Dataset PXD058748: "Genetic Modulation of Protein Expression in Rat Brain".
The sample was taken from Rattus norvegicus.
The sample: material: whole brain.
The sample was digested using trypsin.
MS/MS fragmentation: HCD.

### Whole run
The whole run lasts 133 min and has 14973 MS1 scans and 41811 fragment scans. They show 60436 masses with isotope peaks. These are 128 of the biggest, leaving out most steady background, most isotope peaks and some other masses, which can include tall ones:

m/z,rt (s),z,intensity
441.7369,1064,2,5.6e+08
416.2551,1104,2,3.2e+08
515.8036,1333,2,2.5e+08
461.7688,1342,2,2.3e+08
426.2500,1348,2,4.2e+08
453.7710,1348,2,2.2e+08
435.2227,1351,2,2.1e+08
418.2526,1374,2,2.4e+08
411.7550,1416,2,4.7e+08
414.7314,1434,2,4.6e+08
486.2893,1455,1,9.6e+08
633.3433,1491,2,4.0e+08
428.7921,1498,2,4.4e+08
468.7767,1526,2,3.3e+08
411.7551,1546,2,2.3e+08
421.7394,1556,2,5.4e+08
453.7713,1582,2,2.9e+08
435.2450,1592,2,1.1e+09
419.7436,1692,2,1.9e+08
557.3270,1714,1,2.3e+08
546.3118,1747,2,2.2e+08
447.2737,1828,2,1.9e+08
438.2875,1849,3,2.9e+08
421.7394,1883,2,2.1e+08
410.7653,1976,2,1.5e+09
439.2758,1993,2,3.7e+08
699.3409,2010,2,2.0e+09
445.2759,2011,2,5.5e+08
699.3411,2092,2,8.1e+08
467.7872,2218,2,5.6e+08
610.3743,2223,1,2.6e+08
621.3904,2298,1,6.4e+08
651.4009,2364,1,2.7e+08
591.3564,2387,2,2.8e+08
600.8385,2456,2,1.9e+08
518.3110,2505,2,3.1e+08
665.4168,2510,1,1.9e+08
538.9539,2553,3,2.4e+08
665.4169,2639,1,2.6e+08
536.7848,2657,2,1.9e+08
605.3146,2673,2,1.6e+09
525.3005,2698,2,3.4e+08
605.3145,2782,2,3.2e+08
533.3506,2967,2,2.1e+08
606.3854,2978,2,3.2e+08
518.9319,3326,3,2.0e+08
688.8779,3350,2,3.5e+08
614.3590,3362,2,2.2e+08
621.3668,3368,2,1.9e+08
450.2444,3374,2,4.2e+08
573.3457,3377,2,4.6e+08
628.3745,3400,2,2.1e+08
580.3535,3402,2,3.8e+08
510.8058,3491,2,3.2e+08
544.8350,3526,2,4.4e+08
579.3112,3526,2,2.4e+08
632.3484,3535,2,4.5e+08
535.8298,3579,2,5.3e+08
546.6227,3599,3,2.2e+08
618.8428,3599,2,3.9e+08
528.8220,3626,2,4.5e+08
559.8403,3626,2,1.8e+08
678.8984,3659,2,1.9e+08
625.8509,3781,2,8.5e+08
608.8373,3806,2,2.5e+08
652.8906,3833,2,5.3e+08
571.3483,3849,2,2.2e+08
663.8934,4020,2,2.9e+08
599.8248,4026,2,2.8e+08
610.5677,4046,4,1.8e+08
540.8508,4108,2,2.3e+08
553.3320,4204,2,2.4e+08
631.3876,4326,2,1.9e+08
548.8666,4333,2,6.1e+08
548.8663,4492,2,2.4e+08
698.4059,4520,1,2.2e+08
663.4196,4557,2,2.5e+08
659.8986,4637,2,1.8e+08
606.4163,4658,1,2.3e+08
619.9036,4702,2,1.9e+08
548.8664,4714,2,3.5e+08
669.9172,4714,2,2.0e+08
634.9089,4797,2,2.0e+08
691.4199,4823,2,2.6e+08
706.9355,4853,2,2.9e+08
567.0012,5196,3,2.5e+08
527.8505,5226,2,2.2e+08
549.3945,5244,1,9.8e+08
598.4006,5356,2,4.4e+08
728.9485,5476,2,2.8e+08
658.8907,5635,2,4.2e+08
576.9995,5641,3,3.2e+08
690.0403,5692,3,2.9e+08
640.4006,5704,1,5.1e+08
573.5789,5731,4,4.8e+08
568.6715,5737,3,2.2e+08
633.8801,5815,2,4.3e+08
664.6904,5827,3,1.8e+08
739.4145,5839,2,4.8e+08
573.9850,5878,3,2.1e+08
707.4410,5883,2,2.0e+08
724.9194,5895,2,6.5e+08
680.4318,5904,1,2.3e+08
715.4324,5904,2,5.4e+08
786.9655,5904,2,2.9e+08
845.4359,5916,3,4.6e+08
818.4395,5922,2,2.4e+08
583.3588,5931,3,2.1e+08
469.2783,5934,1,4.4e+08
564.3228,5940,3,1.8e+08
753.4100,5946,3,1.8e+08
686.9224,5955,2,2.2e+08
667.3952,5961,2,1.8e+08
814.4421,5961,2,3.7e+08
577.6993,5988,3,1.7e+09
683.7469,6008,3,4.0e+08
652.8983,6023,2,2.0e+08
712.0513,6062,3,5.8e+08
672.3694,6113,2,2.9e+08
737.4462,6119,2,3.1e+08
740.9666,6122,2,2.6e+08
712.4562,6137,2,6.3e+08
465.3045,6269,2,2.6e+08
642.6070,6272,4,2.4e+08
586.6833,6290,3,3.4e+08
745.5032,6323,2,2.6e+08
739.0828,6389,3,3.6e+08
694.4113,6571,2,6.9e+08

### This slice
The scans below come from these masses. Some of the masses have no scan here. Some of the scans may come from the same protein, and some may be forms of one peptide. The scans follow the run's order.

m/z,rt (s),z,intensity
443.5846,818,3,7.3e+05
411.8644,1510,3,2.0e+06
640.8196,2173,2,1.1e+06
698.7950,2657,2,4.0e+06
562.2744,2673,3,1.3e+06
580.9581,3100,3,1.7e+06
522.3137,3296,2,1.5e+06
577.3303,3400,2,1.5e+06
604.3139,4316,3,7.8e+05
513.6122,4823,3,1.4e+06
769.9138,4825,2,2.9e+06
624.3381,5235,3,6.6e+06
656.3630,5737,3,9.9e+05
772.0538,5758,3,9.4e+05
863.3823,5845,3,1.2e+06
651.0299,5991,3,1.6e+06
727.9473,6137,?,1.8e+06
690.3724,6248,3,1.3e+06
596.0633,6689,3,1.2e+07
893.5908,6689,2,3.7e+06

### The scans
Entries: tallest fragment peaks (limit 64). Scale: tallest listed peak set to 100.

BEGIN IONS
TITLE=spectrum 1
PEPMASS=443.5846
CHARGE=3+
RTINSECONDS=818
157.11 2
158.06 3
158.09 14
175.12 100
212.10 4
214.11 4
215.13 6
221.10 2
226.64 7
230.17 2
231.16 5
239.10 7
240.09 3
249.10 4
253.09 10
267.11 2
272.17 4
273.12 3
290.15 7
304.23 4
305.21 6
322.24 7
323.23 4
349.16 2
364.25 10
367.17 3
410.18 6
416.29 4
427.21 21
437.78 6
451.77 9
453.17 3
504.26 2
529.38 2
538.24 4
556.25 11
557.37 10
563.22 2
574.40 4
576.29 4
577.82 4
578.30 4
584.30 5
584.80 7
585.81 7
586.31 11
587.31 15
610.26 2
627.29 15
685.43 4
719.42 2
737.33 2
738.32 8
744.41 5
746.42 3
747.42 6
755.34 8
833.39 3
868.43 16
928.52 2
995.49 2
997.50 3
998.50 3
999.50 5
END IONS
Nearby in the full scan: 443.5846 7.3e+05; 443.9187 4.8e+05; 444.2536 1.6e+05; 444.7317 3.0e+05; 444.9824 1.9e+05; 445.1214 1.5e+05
Top candidate: (tmtpro)-RLQAEHDR 0.99
Source protein: ERC protein 2 (Erc2, Q8K3M6)
Annotated peaks: 157.11 [y1-H2O+], 158.09 [y1-NH3+], 175.12 [y1+], 214.11 [y3++], 231.16 [b1++], 249.10 [int. EH-H2O], 253.09 [int. HD], 267.11 [int. EH], 273.12 [y2-NH3+], 290.15 [y2+], 305.21 [tag ion], 410.18 [y3-NH3+], 427.21 [y3+], 451.77 [b5++], 453.17 [int. AEHD], 538.24 [y4-H2O+], 556.25 [y4+], 557.37 [b2-NH3+], 574.40 [b2+], 577.82 [b7++], 610.26 [y5-NH3+], 627.29 [y5+], 685.43 [b3-NH3+], 737.33 [y6-H2O+], 738.32 [y6-NH3+], 755.34 [y6+], 868.43 [y7+]

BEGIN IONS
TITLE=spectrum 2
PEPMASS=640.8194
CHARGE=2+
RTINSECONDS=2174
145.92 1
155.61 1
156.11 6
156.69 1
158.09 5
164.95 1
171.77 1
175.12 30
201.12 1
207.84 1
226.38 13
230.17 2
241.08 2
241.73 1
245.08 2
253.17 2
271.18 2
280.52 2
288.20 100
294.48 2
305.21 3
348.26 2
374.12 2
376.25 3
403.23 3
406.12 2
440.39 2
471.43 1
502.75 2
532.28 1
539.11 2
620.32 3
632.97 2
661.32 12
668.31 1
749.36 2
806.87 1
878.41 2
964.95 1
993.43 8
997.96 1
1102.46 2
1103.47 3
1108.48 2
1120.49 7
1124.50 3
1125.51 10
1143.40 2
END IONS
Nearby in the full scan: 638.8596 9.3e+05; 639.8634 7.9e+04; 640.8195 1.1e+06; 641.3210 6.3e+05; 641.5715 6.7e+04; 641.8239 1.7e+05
Top candidate: (tmtpro)-AEDEEDIR 0.99
Source protein: Snf2-related CREBBP activator protein (Srcap, A0A8I5ZYJ1)
Annotated peaks: 158.09 [y1-NH3+], 175.12 [y1+], 245.08 [int. ED], 271.18 [y2-NH3+], 288.20 [y2+], 305.21 [tag ion], 348.26 [a1+], 374.12 [int. EDE], 376.25 [b1+], 403.23 [y3+], 532.28 [y4+], 620.32 [b3+], 661.32 [y5+], 749.36 [b4+], 878.41 [b5+], 993.43 [b6+]

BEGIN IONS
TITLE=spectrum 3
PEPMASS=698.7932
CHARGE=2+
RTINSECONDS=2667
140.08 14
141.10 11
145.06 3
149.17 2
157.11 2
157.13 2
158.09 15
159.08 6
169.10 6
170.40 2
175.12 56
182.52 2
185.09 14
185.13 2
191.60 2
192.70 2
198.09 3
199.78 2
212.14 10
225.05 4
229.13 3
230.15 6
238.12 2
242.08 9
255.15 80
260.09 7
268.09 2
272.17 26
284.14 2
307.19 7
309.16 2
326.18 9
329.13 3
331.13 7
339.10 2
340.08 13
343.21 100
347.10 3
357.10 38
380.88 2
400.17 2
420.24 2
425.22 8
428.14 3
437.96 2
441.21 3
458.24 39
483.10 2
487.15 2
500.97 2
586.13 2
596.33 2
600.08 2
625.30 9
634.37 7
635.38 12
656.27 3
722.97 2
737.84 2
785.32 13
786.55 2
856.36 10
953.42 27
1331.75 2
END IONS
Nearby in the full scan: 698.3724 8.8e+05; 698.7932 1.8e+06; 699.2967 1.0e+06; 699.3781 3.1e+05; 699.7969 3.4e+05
Top candidate: (ac)-AASGDPAC(cam)AESYR 0.99
Source protein: Adenylosuccinate lyase (Adsl, A6HSY1)
Annotated peaks: 157.11 [y1-H2O+], 158.09 [y1-NH3+], 175.12 [y1+], 185.09 [b2+], 242.08 [int. SGD-H2O], 260.09 [int. SGD], 329.13 [int. PAC(cam)], 331.13 [int. ASGD], 400.17 [int. PAC(cam)A], 425.22 [y3+], 625.30 [y5+], 785.32 [y6+], 856.36 [y7+], 953.42 [y8+]

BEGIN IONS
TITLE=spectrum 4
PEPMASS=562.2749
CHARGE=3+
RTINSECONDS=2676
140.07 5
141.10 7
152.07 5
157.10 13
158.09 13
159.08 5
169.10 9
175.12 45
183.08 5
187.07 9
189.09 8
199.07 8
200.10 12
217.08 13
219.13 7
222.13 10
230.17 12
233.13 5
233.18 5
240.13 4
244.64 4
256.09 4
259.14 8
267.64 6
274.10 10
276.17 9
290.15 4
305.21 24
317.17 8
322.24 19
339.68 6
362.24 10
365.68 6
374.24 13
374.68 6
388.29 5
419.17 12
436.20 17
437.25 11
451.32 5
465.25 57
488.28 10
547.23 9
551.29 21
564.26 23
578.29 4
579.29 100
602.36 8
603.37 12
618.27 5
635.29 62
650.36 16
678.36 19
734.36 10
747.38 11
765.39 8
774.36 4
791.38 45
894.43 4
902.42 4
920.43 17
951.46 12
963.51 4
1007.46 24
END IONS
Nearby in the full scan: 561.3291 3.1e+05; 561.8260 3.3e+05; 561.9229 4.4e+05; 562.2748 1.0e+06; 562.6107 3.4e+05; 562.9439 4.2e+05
Top candidate: (tmtpro)-C(cam)NVSEGVAQC(cam)TR 0.99
Source protein: Triosephosphate isomerase (Tpi1, P48500)
Annotated peaks: 157.10 [int. GV], 158.09 [y1-NH3+], 159.08 [int. EG-CO], 175.12 [y1+], 187.07 [int. EG], 189.09 [int. SE-CO], 199.07 [int. SE-H2O], 200.10 [int. AQ], 217.08 [int. SE], 256.09 [int. SEG-H2O], 259.14 [y2-NH3+], 274.10 [int. SEG], 276.17 [y2+], 305.21 [tag ion], 419.17 [y3-NH3+], 436.20 [y3+], 437.25 [a1+], 465.25 [b1+], 547.23 [y4-NH3+], 551.29 [a2+], 564.26 [y4+], 579.29 [b2+], 618.27 [y5-NH3+], 635.29 [y5+], 650.36 [a3+], 678.36 [b3+], 734.36 [y6+], 747.38 [b4-H2O+], 765.39 [b4+], 774.36 [y7-NH3+], 791.38 [y7+], 894.43 [b5+], 902.42 [y8-H2O+], 920.43 [y8+], 951.46 [b6+], 1007.46 [y9+]

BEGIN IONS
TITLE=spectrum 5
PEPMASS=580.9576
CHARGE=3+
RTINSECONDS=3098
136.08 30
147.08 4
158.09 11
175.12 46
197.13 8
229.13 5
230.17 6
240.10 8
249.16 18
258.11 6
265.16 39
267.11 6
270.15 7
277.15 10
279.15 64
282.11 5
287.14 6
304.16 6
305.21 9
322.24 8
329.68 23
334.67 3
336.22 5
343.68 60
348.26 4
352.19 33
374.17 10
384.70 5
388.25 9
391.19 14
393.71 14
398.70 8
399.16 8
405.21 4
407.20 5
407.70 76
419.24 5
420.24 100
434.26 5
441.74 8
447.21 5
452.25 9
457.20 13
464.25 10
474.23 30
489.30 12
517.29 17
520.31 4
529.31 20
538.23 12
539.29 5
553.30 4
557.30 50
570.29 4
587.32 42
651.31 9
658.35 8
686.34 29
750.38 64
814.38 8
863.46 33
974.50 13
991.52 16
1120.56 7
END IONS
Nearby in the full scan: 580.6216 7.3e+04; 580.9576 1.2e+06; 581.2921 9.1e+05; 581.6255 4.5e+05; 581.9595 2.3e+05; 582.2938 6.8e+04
Top candidate: (tmtpro)-DHEQLYIM(ox)SER 0.99
Source protein: Plexin-A4 (Plxna4, D3ZES7)
Annotated peaks: 136.08 [immonium Y], 158.09 [y1-NH3+], 175.12 [y1+], 240.10 [int. EQ-H2O], 249.16 [int. LY-CO], 258.11 [int. EQ], 267.11 [int. HE], 270.15 [b2-H2O++], 277.15 [int. LY], 279.15 [b2++], 287.14 [y2-NH3+], 304.16 [y2+], 305.21 [tag ion], 334.67 [b3-H2O++], 343.68 [b3++], 374.17 [y3-NH3+], 391.19 [y3+], 398.70 [b4-H2O++], 405.21 [int. QLY], 407.70 [b4++], 420.24 [b1+], 464.25 [b5++], 474.23 [y4-CH4SO+], 529.31 [a2+], 538.23 [y4+], 539.29 [b2-H2O+], 557.30 [b2+], 587.32 [y5-CH4SO+], 651.31 [y5+], 658.35 [a3+], 686.34 [b3+], 750.38 [y6-CH4SO+], 814.38 [y6+], 863.46 [y7-CH4SO+], 991.52 [y8-CH4SO+], 1120.56 [y9-CH4SO+]

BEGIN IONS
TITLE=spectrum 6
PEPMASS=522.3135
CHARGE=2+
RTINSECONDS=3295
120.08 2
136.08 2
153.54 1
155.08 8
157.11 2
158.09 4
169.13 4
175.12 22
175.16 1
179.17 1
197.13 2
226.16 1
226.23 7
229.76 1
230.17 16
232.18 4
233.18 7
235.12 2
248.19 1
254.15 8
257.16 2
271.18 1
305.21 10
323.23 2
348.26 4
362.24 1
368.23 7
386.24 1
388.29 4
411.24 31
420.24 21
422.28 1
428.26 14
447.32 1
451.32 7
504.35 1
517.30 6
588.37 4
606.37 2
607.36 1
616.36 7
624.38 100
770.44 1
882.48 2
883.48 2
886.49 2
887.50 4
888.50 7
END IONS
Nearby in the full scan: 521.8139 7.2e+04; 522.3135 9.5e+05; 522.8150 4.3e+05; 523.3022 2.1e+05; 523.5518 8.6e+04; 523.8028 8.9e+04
Top candidate: (tmtpro)-DPVPGVR 0.55; another sequence or form 0.45
Source protein: Maestro heat-like repeat family member 1 (Mroh1, A0A0G2JV05), if the peptide is right
Annotated peaks: 155.08 [int. PG], 157.11 [y1-H2O+], 158.09 [y1-NH3+], 169.13 [int. PV-CO], 175.12 [y1+], 197.13 [int. PV], 254.15 [int. VPG], 257.16 [y2-NH3+], 305.21 [tag ion], 411.24 [y4-NH3+], 420.24 [b1+], 428.26 [y4+], 517.30 [b2+], 588.37 [a3+], 607.36 [y6-NH3+], 616.36 [b3+], 624.38 [y6+], 770.44 [b5+]

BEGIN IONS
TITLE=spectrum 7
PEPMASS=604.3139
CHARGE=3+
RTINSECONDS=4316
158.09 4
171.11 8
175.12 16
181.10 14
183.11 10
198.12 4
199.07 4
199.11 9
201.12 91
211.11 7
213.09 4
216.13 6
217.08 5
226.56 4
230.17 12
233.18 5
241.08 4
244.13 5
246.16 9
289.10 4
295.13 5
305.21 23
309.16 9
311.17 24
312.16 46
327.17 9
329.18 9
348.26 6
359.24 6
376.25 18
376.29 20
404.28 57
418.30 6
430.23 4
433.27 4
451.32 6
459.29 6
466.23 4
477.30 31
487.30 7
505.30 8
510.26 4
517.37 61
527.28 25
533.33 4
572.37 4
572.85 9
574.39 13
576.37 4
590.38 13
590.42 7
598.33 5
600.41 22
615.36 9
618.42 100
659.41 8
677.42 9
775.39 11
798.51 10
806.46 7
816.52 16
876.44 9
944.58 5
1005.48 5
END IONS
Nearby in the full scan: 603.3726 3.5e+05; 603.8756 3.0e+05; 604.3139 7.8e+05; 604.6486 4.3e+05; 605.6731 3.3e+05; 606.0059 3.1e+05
Top candidate: (tmtpro)-ATLSEETC(cam)QQLAR 0.99
Source protein: 3',5'-cyclic-AMP phosphodiesterase 4A (Pde4a, P54748)
Annotated peaks: 158.09 [y1-NH3+], 175.12 [y1+], 246.16 [y2+], 305.21 [tag ion], 348.26 [a1+], 359.24 [y3+], 376.25 [b1+], 459.29 [b2-H2O+], 477.30 [b2+], 487.30 [y4+], 572.37 [b3-H2O+], 590.38 [b3+], 598.33 [y5-NH3+], 615.36 [y5+], 659.41 [b4-H2O+], 677.42 [b4+], 775.39 [y6+], 806.46 [b5+], 876.44 [y7+], 1005.48 [y8+]

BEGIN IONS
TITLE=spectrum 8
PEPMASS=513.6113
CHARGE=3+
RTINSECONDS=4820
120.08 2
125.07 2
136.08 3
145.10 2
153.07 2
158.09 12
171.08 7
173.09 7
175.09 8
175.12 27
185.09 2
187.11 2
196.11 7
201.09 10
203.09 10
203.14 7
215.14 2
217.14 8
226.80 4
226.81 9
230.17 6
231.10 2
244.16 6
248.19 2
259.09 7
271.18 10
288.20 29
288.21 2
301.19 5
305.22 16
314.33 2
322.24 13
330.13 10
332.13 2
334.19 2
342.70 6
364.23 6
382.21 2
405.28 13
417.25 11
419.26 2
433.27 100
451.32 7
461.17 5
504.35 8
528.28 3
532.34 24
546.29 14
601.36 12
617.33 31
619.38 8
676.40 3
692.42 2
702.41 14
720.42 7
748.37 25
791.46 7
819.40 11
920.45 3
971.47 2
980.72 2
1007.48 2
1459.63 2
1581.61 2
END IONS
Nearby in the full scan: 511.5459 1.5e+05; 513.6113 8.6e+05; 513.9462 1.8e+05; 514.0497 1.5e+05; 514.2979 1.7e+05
Top candidate: (tmtpro)-QVSTAMAEEIR 0.99
Source protein: Mitofusin-2 (Mfn2, Q8R500)
Annotated peaks: 145.10 [int. TA-CO], 158.09 [y1-NH3+], 173.09 [int. TA], 175.09 [int. AM-CO], 175.12 [y1+], 187.11 [int. VS], 201.09 [int. AE], 203.09 [int. AM], 231.10 [int. EE-CO], 259.09 [int. EE], 271.18 [y2-NH3+], 288.20 [y2+], 305.22 [tag ion], 330.13 [int. AEE], 332.13 [int. MAE], 405.28 [a1+], 417.25 [y3+], 433.27 [b1+], 461.17 [int. MAEE], 504.35 [a2+], 528.28 [y4-H2O+], 532.34 [b2+], 546.29 [y4+], 601.36 [b3-H2O+], 617.33 [y5+], 619.38 [b3+], 692.42 [a4+], 702.41 [b4-H2O+], 720.42 [b4+], 748.37 [y6+], 791.46 [b5+], 819.40 [y7+], 920.45 [y8+], 1007.48 [y9+]

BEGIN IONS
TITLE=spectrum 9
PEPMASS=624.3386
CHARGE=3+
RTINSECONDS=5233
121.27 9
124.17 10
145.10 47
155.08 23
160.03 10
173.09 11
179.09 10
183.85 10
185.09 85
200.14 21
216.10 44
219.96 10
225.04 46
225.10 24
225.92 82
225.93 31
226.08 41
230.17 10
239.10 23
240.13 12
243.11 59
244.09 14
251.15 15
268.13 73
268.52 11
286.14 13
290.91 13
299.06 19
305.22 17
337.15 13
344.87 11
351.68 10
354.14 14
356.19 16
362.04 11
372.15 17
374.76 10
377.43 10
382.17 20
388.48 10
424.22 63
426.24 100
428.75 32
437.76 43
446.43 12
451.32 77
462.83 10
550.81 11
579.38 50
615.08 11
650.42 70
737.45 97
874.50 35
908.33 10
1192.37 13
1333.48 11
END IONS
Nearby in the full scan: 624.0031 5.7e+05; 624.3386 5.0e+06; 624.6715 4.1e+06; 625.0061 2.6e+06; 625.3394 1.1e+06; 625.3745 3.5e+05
Top candidate: (ac)-AATNLENQLHSAQK(tmtpro) 0.99
Source protein: Coiled-coil domain containing 92 (Ccdc92, A0ABK0LGU1)
Annotated peaks: 185.09 [b2+], 268.13 [b3-H2O+], 286.14 [b3+], 305.22 [tag ion], 354.14 [int. ENQ-H2O], 356.19 [int. NQL], 372.15 [int. ENQ], 382.17 [b4-H2O+], 428.75 [y5-H2O++], 437.76 [y5++], 451.32 [y1+], 579.38 [y2+], 650.42 [y3+], 737.45 [y4+], 874.50 [y5+]

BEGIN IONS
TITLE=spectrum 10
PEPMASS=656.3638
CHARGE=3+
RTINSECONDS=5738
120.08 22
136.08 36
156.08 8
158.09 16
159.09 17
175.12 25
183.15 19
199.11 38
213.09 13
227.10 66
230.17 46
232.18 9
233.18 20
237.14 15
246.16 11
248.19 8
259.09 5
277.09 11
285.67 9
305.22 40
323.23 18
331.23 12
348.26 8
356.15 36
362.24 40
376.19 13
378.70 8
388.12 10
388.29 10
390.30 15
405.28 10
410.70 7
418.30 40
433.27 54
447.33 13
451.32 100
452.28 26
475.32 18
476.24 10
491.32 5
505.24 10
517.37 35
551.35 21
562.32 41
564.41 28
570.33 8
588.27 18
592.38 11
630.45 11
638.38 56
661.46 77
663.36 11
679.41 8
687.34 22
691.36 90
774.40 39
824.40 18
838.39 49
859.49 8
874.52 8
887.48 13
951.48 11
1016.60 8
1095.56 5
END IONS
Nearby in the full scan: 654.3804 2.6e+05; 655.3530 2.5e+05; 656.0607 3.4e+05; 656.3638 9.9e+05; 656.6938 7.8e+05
Top candidate: (tmtpro)-GAEEM(ox)LPEEPLK(tmtpro) 0.99
Source protein: Endoplasmic reticulum aminopeptidase 1 (Erap1, Q9JJ22)
Annotated peaks: 305.22 [tag ion], 331.23 [y3++], 356.15 [int. PEE], 362.24 [b1+], 405.28 [a2+], 433.27 [b2+], 451.32 [y1+], 562.32 [b3+], 564.41 [y2+], 661.46 [y3+], 663.36 [a4+], 691.36 [b4+], 774.40 [b5-CH4SO+], 838.39 [b5+], 887.48 [b6-CH4SO+], 951.48 [b6+], 1016.60 [y6+]

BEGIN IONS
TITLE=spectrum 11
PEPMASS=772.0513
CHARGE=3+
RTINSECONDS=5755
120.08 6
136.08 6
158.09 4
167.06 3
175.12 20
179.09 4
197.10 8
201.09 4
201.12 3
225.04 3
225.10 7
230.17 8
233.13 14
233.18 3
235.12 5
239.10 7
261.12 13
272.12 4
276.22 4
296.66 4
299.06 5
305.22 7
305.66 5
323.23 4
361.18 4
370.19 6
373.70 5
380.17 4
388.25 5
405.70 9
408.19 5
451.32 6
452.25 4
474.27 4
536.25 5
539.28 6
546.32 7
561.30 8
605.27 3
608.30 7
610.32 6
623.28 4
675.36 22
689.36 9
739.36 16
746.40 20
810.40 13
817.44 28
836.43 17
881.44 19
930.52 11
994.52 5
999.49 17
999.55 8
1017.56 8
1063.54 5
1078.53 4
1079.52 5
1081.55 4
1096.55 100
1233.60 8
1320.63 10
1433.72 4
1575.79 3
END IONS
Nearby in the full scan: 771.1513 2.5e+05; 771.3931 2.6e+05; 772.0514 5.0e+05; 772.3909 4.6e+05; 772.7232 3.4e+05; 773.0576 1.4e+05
Top candidate: (tmtpro)-M(ox)SAEAALSHPYFQSLGER 0.90
Source protein: Cyclin-dependent kinase 18 (Cdk18, O35832)
Annotated peaks: 120.08 [immonium F], 136.08 [immonium Y], 158.09 [y1-NH3+], 175.12 [y1+], 197.10 [int. SH-CO], 201.09 [int. AE], 201.12 [int. LS], 225.10 [int. SH], 233.13 [int. PY-CO], 235.12 [int. HP], 261.12 [int. PY], 272.12 [int. AEA], 305.22 [tag ion], 361.18 [y3+], 408.19 [int. PYF], 452.25 [b1+], 474.27 [y4+], 536.25 [int. PYFQ], 539.28 [b2+], 546.32 [b3-CH4SO+], 561.30 [y5+], 608.30 [y10-H2O++], 610.32 [b3+], 623.28 [int. PYFQS], 675.36 [b4-CH4SO+], 689.36 [y6+], 739.36 [b4+], 746.40 [b5-CH4SO+], 810.40 [b5+], 817.44 [b6-CH4SO+], 836.43 [y7+], 881.44 [b6+], 930.52 [b7-CH4SO+], 994.52 [b7+], 999.49 [y8+], 1017.56 [b8-CH4SO+], 1063.54 [b8-H2O+], 1078.53 [y9-H2O+], 1079.52 [y9-NH3+], 1081.55 [b8+], 1096.55 [y9+], 1233.60 [y10+], 1320.63 [y11+], 1433.72 [y12+], 1575.79 [y14+]

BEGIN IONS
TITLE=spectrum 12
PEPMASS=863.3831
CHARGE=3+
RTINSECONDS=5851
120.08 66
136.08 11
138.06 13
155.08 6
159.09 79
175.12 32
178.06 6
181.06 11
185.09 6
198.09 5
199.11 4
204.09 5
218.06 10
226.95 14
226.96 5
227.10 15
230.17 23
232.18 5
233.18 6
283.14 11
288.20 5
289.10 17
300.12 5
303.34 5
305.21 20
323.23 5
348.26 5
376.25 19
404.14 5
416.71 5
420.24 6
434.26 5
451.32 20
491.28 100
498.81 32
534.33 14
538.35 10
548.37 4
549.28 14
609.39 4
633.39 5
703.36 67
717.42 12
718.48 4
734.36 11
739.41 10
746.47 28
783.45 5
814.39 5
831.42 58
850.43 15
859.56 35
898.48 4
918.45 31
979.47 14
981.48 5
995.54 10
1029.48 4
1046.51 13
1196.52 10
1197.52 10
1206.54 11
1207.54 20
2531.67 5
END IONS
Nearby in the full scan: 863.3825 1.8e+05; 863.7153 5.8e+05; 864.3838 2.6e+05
Top candidate: (tmtpro)-ADPDFEC(cam)GWC(cam)QSPGQC(cam)TLR 0.99
Source protein: Plexin-A4 (Plxna4, D3ZES7)
Annotated peaks: 120.08 [immonium F], 155.08 [int. PG], 159.09 [immonium W], 175.12 [y1+], 185.09 [int. SP], 218.06 [int. C(cam)G], 283.14 [int. PGQ], 288.20 [y2+], 289.10 [int. C(cam)Q], 305.21 [tag ion], 348.26 [a1+], 376.25 [b1+], 404.14 [int. C(cam)GW], 491.28 [b2+], 549.28 [y4+], 703.36 [b4+], 734.36 [y6+], 814.39 [y7-NH3+], 831.42 [y7+], 850.43 [b5+], 918.45 [y8+], 979.47 [b6+], 1029.48 [y9-NH3+], 1046.51 [y9+], 1196.52 [b8+], 1197.52 [b8+ 13C], 1206.54 [y10+]

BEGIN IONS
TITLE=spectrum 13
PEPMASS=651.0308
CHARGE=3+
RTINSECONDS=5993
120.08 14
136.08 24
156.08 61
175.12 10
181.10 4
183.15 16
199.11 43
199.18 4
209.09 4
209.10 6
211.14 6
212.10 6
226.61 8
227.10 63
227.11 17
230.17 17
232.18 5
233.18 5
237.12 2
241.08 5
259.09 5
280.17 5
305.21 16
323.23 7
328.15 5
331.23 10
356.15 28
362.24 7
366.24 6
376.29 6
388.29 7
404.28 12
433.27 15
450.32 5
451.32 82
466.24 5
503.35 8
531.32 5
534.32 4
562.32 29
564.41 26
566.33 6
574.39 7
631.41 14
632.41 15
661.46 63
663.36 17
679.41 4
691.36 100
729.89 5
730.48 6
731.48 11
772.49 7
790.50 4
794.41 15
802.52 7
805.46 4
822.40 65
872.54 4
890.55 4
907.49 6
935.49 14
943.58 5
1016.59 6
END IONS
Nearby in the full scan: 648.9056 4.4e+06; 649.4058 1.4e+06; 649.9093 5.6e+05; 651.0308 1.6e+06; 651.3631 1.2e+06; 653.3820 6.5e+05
Relative to scan 10, this peptide measures about 16.00 Da lighter. Shared peaks include scan 10's b2+, b3+, b4+, y1+, y2+, y3+, y3++ and y6+. Moved by the same mass: that scan's b5+ to 822.40, b6+ to 935.49.
Top candidate: (tmtpro)-GAEEMLPEEPLK(tmtpro) 0.99
Source protein: Endoplasmic reticulum aminopeptidase 1 (Erap1, Q9JJ22)
Annotated peaks: 183.15 [int. LP-CO], 199.11 [int. PE-CO], 209.09 [int. PE-H2O], 211.14 [int. LP], 227.10 [int. PE], 241.08 [int. EE-H2O], 259.09 [int. EE], 305.21 [tag ion], 331.23 [y3++], 356.15 [int. PEE], 362.24 [b1+], 433.27 [b2+], 451.32 [y1+], 534.32 [a3+], 562.32 [b3+], 564.41 [y2+], 661.46 [y3+], 663.36 [a4+], 691.36 [b4+], 772.49 [y4-H2O+], 790.50 [y4+], 794.41 [a5+], 822.40 [b5+], 907.49 [a6+], 935.49 [b6+], 1016.59 [y6+]

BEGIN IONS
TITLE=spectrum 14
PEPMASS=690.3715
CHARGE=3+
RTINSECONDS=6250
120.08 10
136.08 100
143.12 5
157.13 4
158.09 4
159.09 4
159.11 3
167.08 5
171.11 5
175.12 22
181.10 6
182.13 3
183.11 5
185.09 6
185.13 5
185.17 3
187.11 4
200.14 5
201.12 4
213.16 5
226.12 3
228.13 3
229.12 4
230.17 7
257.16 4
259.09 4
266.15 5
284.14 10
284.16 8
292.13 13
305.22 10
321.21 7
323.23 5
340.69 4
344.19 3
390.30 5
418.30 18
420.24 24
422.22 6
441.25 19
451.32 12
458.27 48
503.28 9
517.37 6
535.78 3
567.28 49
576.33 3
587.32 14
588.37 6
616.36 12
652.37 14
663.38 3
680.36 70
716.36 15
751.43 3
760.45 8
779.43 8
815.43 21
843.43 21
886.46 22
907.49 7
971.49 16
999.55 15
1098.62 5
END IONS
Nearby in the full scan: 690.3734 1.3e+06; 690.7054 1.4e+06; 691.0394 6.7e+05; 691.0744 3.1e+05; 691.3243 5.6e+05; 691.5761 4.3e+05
Top candidate: (tmtpro)-DM(ox)LYQVLAVEEPSVR 0.99
Source protein: Sepiapterin reductase (Spr, P18297)
Annotated peaks: 136.08 [immonium Y], 143.12 [int. AV-CO], 157.13 [int. LA-CO], 158.09 [y1-NH3+], 159.11 [int. SV-CO], 167.08 [int. PS-H2O], 171.11 [int. AV], 175.12 [y1+], 185.09 [int. PS], 185.13 [int. LA], 185.17 [int. VL-CO], 187.11 [int. SV], 200.14 [int. QV-CO], 201.12 [int. VE-CO], 213.16 [int. VL], 228.13 [int. QV], 229.12 [int. VE], 257.16 [y2-NH3+], 259.09 [int. EE], 266.15 [int. PSV-H2O], 284.16 [int. PSV], 292.13 [int. YQ], 305.22 [tag ion], 344.19 [y3-NH3+], 420.24 [b1+], 441.25 [y4-NH3+], 458.27 [y4+], 503.28 [b2-CH4SO+], 567.28 [b2+], 587.32 [y5+], 616.36 [b3-CH4SO+], 652.37 [a3+], 680.36 [b3+], 716.36 [y6+], 779.43 [b4-CH4SO+], 815.43 [y7+], 843.43 [b4+], 886.46 [y8+], 907.49 [b5-CH4SO+], 971.49 [b5+], 999.55 [y9+], 1098.62 [y10+]

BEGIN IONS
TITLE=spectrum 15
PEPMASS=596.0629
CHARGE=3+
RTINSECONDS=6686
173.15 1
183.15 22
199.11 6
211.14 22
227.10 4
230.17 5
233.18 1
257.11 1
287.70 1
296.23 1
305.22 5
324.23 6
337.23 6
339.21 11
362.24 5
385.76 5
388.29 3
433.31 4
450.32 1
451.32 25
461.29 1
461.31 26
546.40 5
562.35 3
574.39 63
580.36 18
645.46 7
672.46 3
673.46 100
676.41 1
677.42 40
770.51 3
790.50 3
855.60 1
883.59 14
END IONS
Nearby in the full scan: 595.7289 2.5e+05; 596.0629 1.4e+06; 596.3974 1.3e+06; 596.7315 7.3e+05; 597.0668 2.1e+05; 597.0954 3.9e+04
Top candidate: (tmtpro)-GVLVPILLPEK(tmtpro) 0.99
Source protein: Mannose-P-dolichol utilization defect 1 protein (Mpdu1, A6HFS6)
Annotated peaks: 183.15 [int. PI-CO], 199.11 [int. PE-CO], 211.14 [int. PI], 227.10 [int. PE], 305.22 [tag ion], 324.23 [int. PIL], 339.21 [y3++], 362.24 [b1+], 433.31 [a2+], 451.32 [y1+], 461.31 [b2+], 546.40 [a3+], 562.35 [y2-H2O+], 574.39 [b3+], 580.36 [y2+], 645.46 [a4+], 673.46 [b4+], 677.42 [y3+], 770.51 [b5+], 790.50 [y4+], 855.60 [a6+], 883.59 [b6+]

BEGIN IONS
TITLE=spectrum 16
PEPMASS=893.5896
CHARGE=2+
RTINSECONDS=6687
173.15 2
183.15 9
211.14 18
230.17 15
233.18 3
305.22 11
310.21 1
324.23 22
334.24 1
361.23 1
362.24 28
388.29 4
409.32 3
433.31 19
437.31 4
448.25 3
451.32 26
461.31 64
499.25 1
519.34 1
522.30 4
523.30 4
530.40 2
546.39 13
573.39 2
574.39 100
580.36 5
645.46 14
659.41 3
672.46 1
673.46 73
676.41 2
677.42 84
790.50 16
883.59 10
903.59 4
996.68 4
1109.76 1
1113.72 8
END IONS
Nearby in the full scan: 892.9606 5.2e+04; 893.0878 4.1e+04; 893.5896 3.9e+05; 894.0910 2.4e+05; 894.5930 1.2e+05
The same neutral mass as scan 15, at another charge and at about the same time. The peaks in common include scan 15's b2+, b3+, b4+, b6+, y1+, y2+, y3+ and y4+.
Top candidate: (tmtpro)-GVLVPILLPEK(tmtpro) 0.99
Source protein: Mannose-P-dolichol utilization defect 1 protein (Mpdu1, A6HFS6)
Annotated peaks: 183.15 [int. PI-CO], 211.14 [int. PI], 305.22 [tag ion], 310.21 [int. LVP], 324.23 [int. PIL], 334.24 [a1+], 362.24 [b1+], 433.31 [a2+], 437.31 [int. PILL], 451.32 [y1+], 461.31 [b2+], 546.39 [a3+], 574.39 [b3+], 580.36 [y2+], 645.46 [a4+], 659.41 [y3-H2O+], 673.46 [b4+], 677.42 [y3+], 790.50 [y4+], 883.59 [b6+], 903.59 [y5+], 996.68 [b7+], 1109.76 [b8+], 1113.72 [y7+]

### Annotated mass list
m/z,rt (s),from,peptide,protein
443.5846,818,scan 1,(tmtpro)-RLQAEHDR,Erc2
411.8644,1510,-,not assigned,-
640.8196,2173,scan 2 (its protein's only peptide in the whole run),(tmtpro)-AEDEEDIR,Srcap (rests on one peptide)
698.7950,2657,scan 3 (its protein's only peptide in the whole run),(ac)-AASGDPAC(cam)AESYR,Adsl (rests on one peptide)
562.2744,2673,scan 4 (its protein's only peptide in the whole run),(tmtpro)-C(cam)NVSEGVAQC(cam)TR,Tpi1 (rests on one peptide)
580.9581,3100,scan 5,(tmtpro)-DHEQLYIM(ox)SER,Plxna4
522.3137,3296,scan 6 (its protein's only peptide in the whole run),(tmtpro)-DPVPGVR (uncertain),"Mroh1, if the peptide is right (rests on one peptide)"
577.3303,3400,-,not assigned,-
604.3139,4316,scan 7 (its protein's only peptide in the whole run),(tmtpro)-ATLSEETC(cam)QQLAR,Pde4a (rests on one peptide)
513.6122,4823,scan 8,(tmtpro)-QVSTAMAEEIR,Mfn2
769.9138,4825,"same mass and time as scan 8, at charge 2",(tmtpro)-QVSTAMAEEIR,Mfn2
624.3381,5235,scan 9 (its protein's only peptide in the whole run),(ac)-AATNLENQLHSAQK(tmtpro),Ccdc92 (rests on one peptide)
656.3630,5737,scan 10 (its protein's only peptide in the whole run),(tmtpro)-GAEEM(ox)LPEEPLK(tmtpro),Erap1 (rests on one peptide)
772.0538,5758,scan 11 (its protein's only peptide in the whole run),(tmtpro)-M(ox)SAEAALSHPYFQSLGER,Cdk18 (rests on one peptide)
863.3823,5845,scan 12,(tmtpro)-ADPDFEC(cam)GWC(cam)QSPGQC(cam)TLR,Plxna4
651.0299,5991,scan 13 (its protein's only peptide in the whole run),(tmtpro)-GAEEMLPEEPLK(tmtpro),Erap1 (rests on one peptide)
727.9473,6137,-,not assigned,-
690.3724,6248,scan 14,(tmtpro)-DM(ox)LYQVLAVEEPSVR,Spr
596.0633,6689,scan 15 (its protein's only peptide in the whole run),(tmtpro)-GVLVPILLPEK(tmtpro),Mpdu1 (rests on one peptide)
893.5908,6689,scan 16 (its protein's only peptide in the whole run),(tmtpro)-GVLVPILLPEK(tmtpro),Mpdu1 (rests on one peptide)

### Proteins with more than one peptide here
- Scans 5 and 12: 2 peptides of Plexin-A4 (Plxna4, D3ZES7). These scans cover residues 489-499 and 816-834 of its 1893 residues.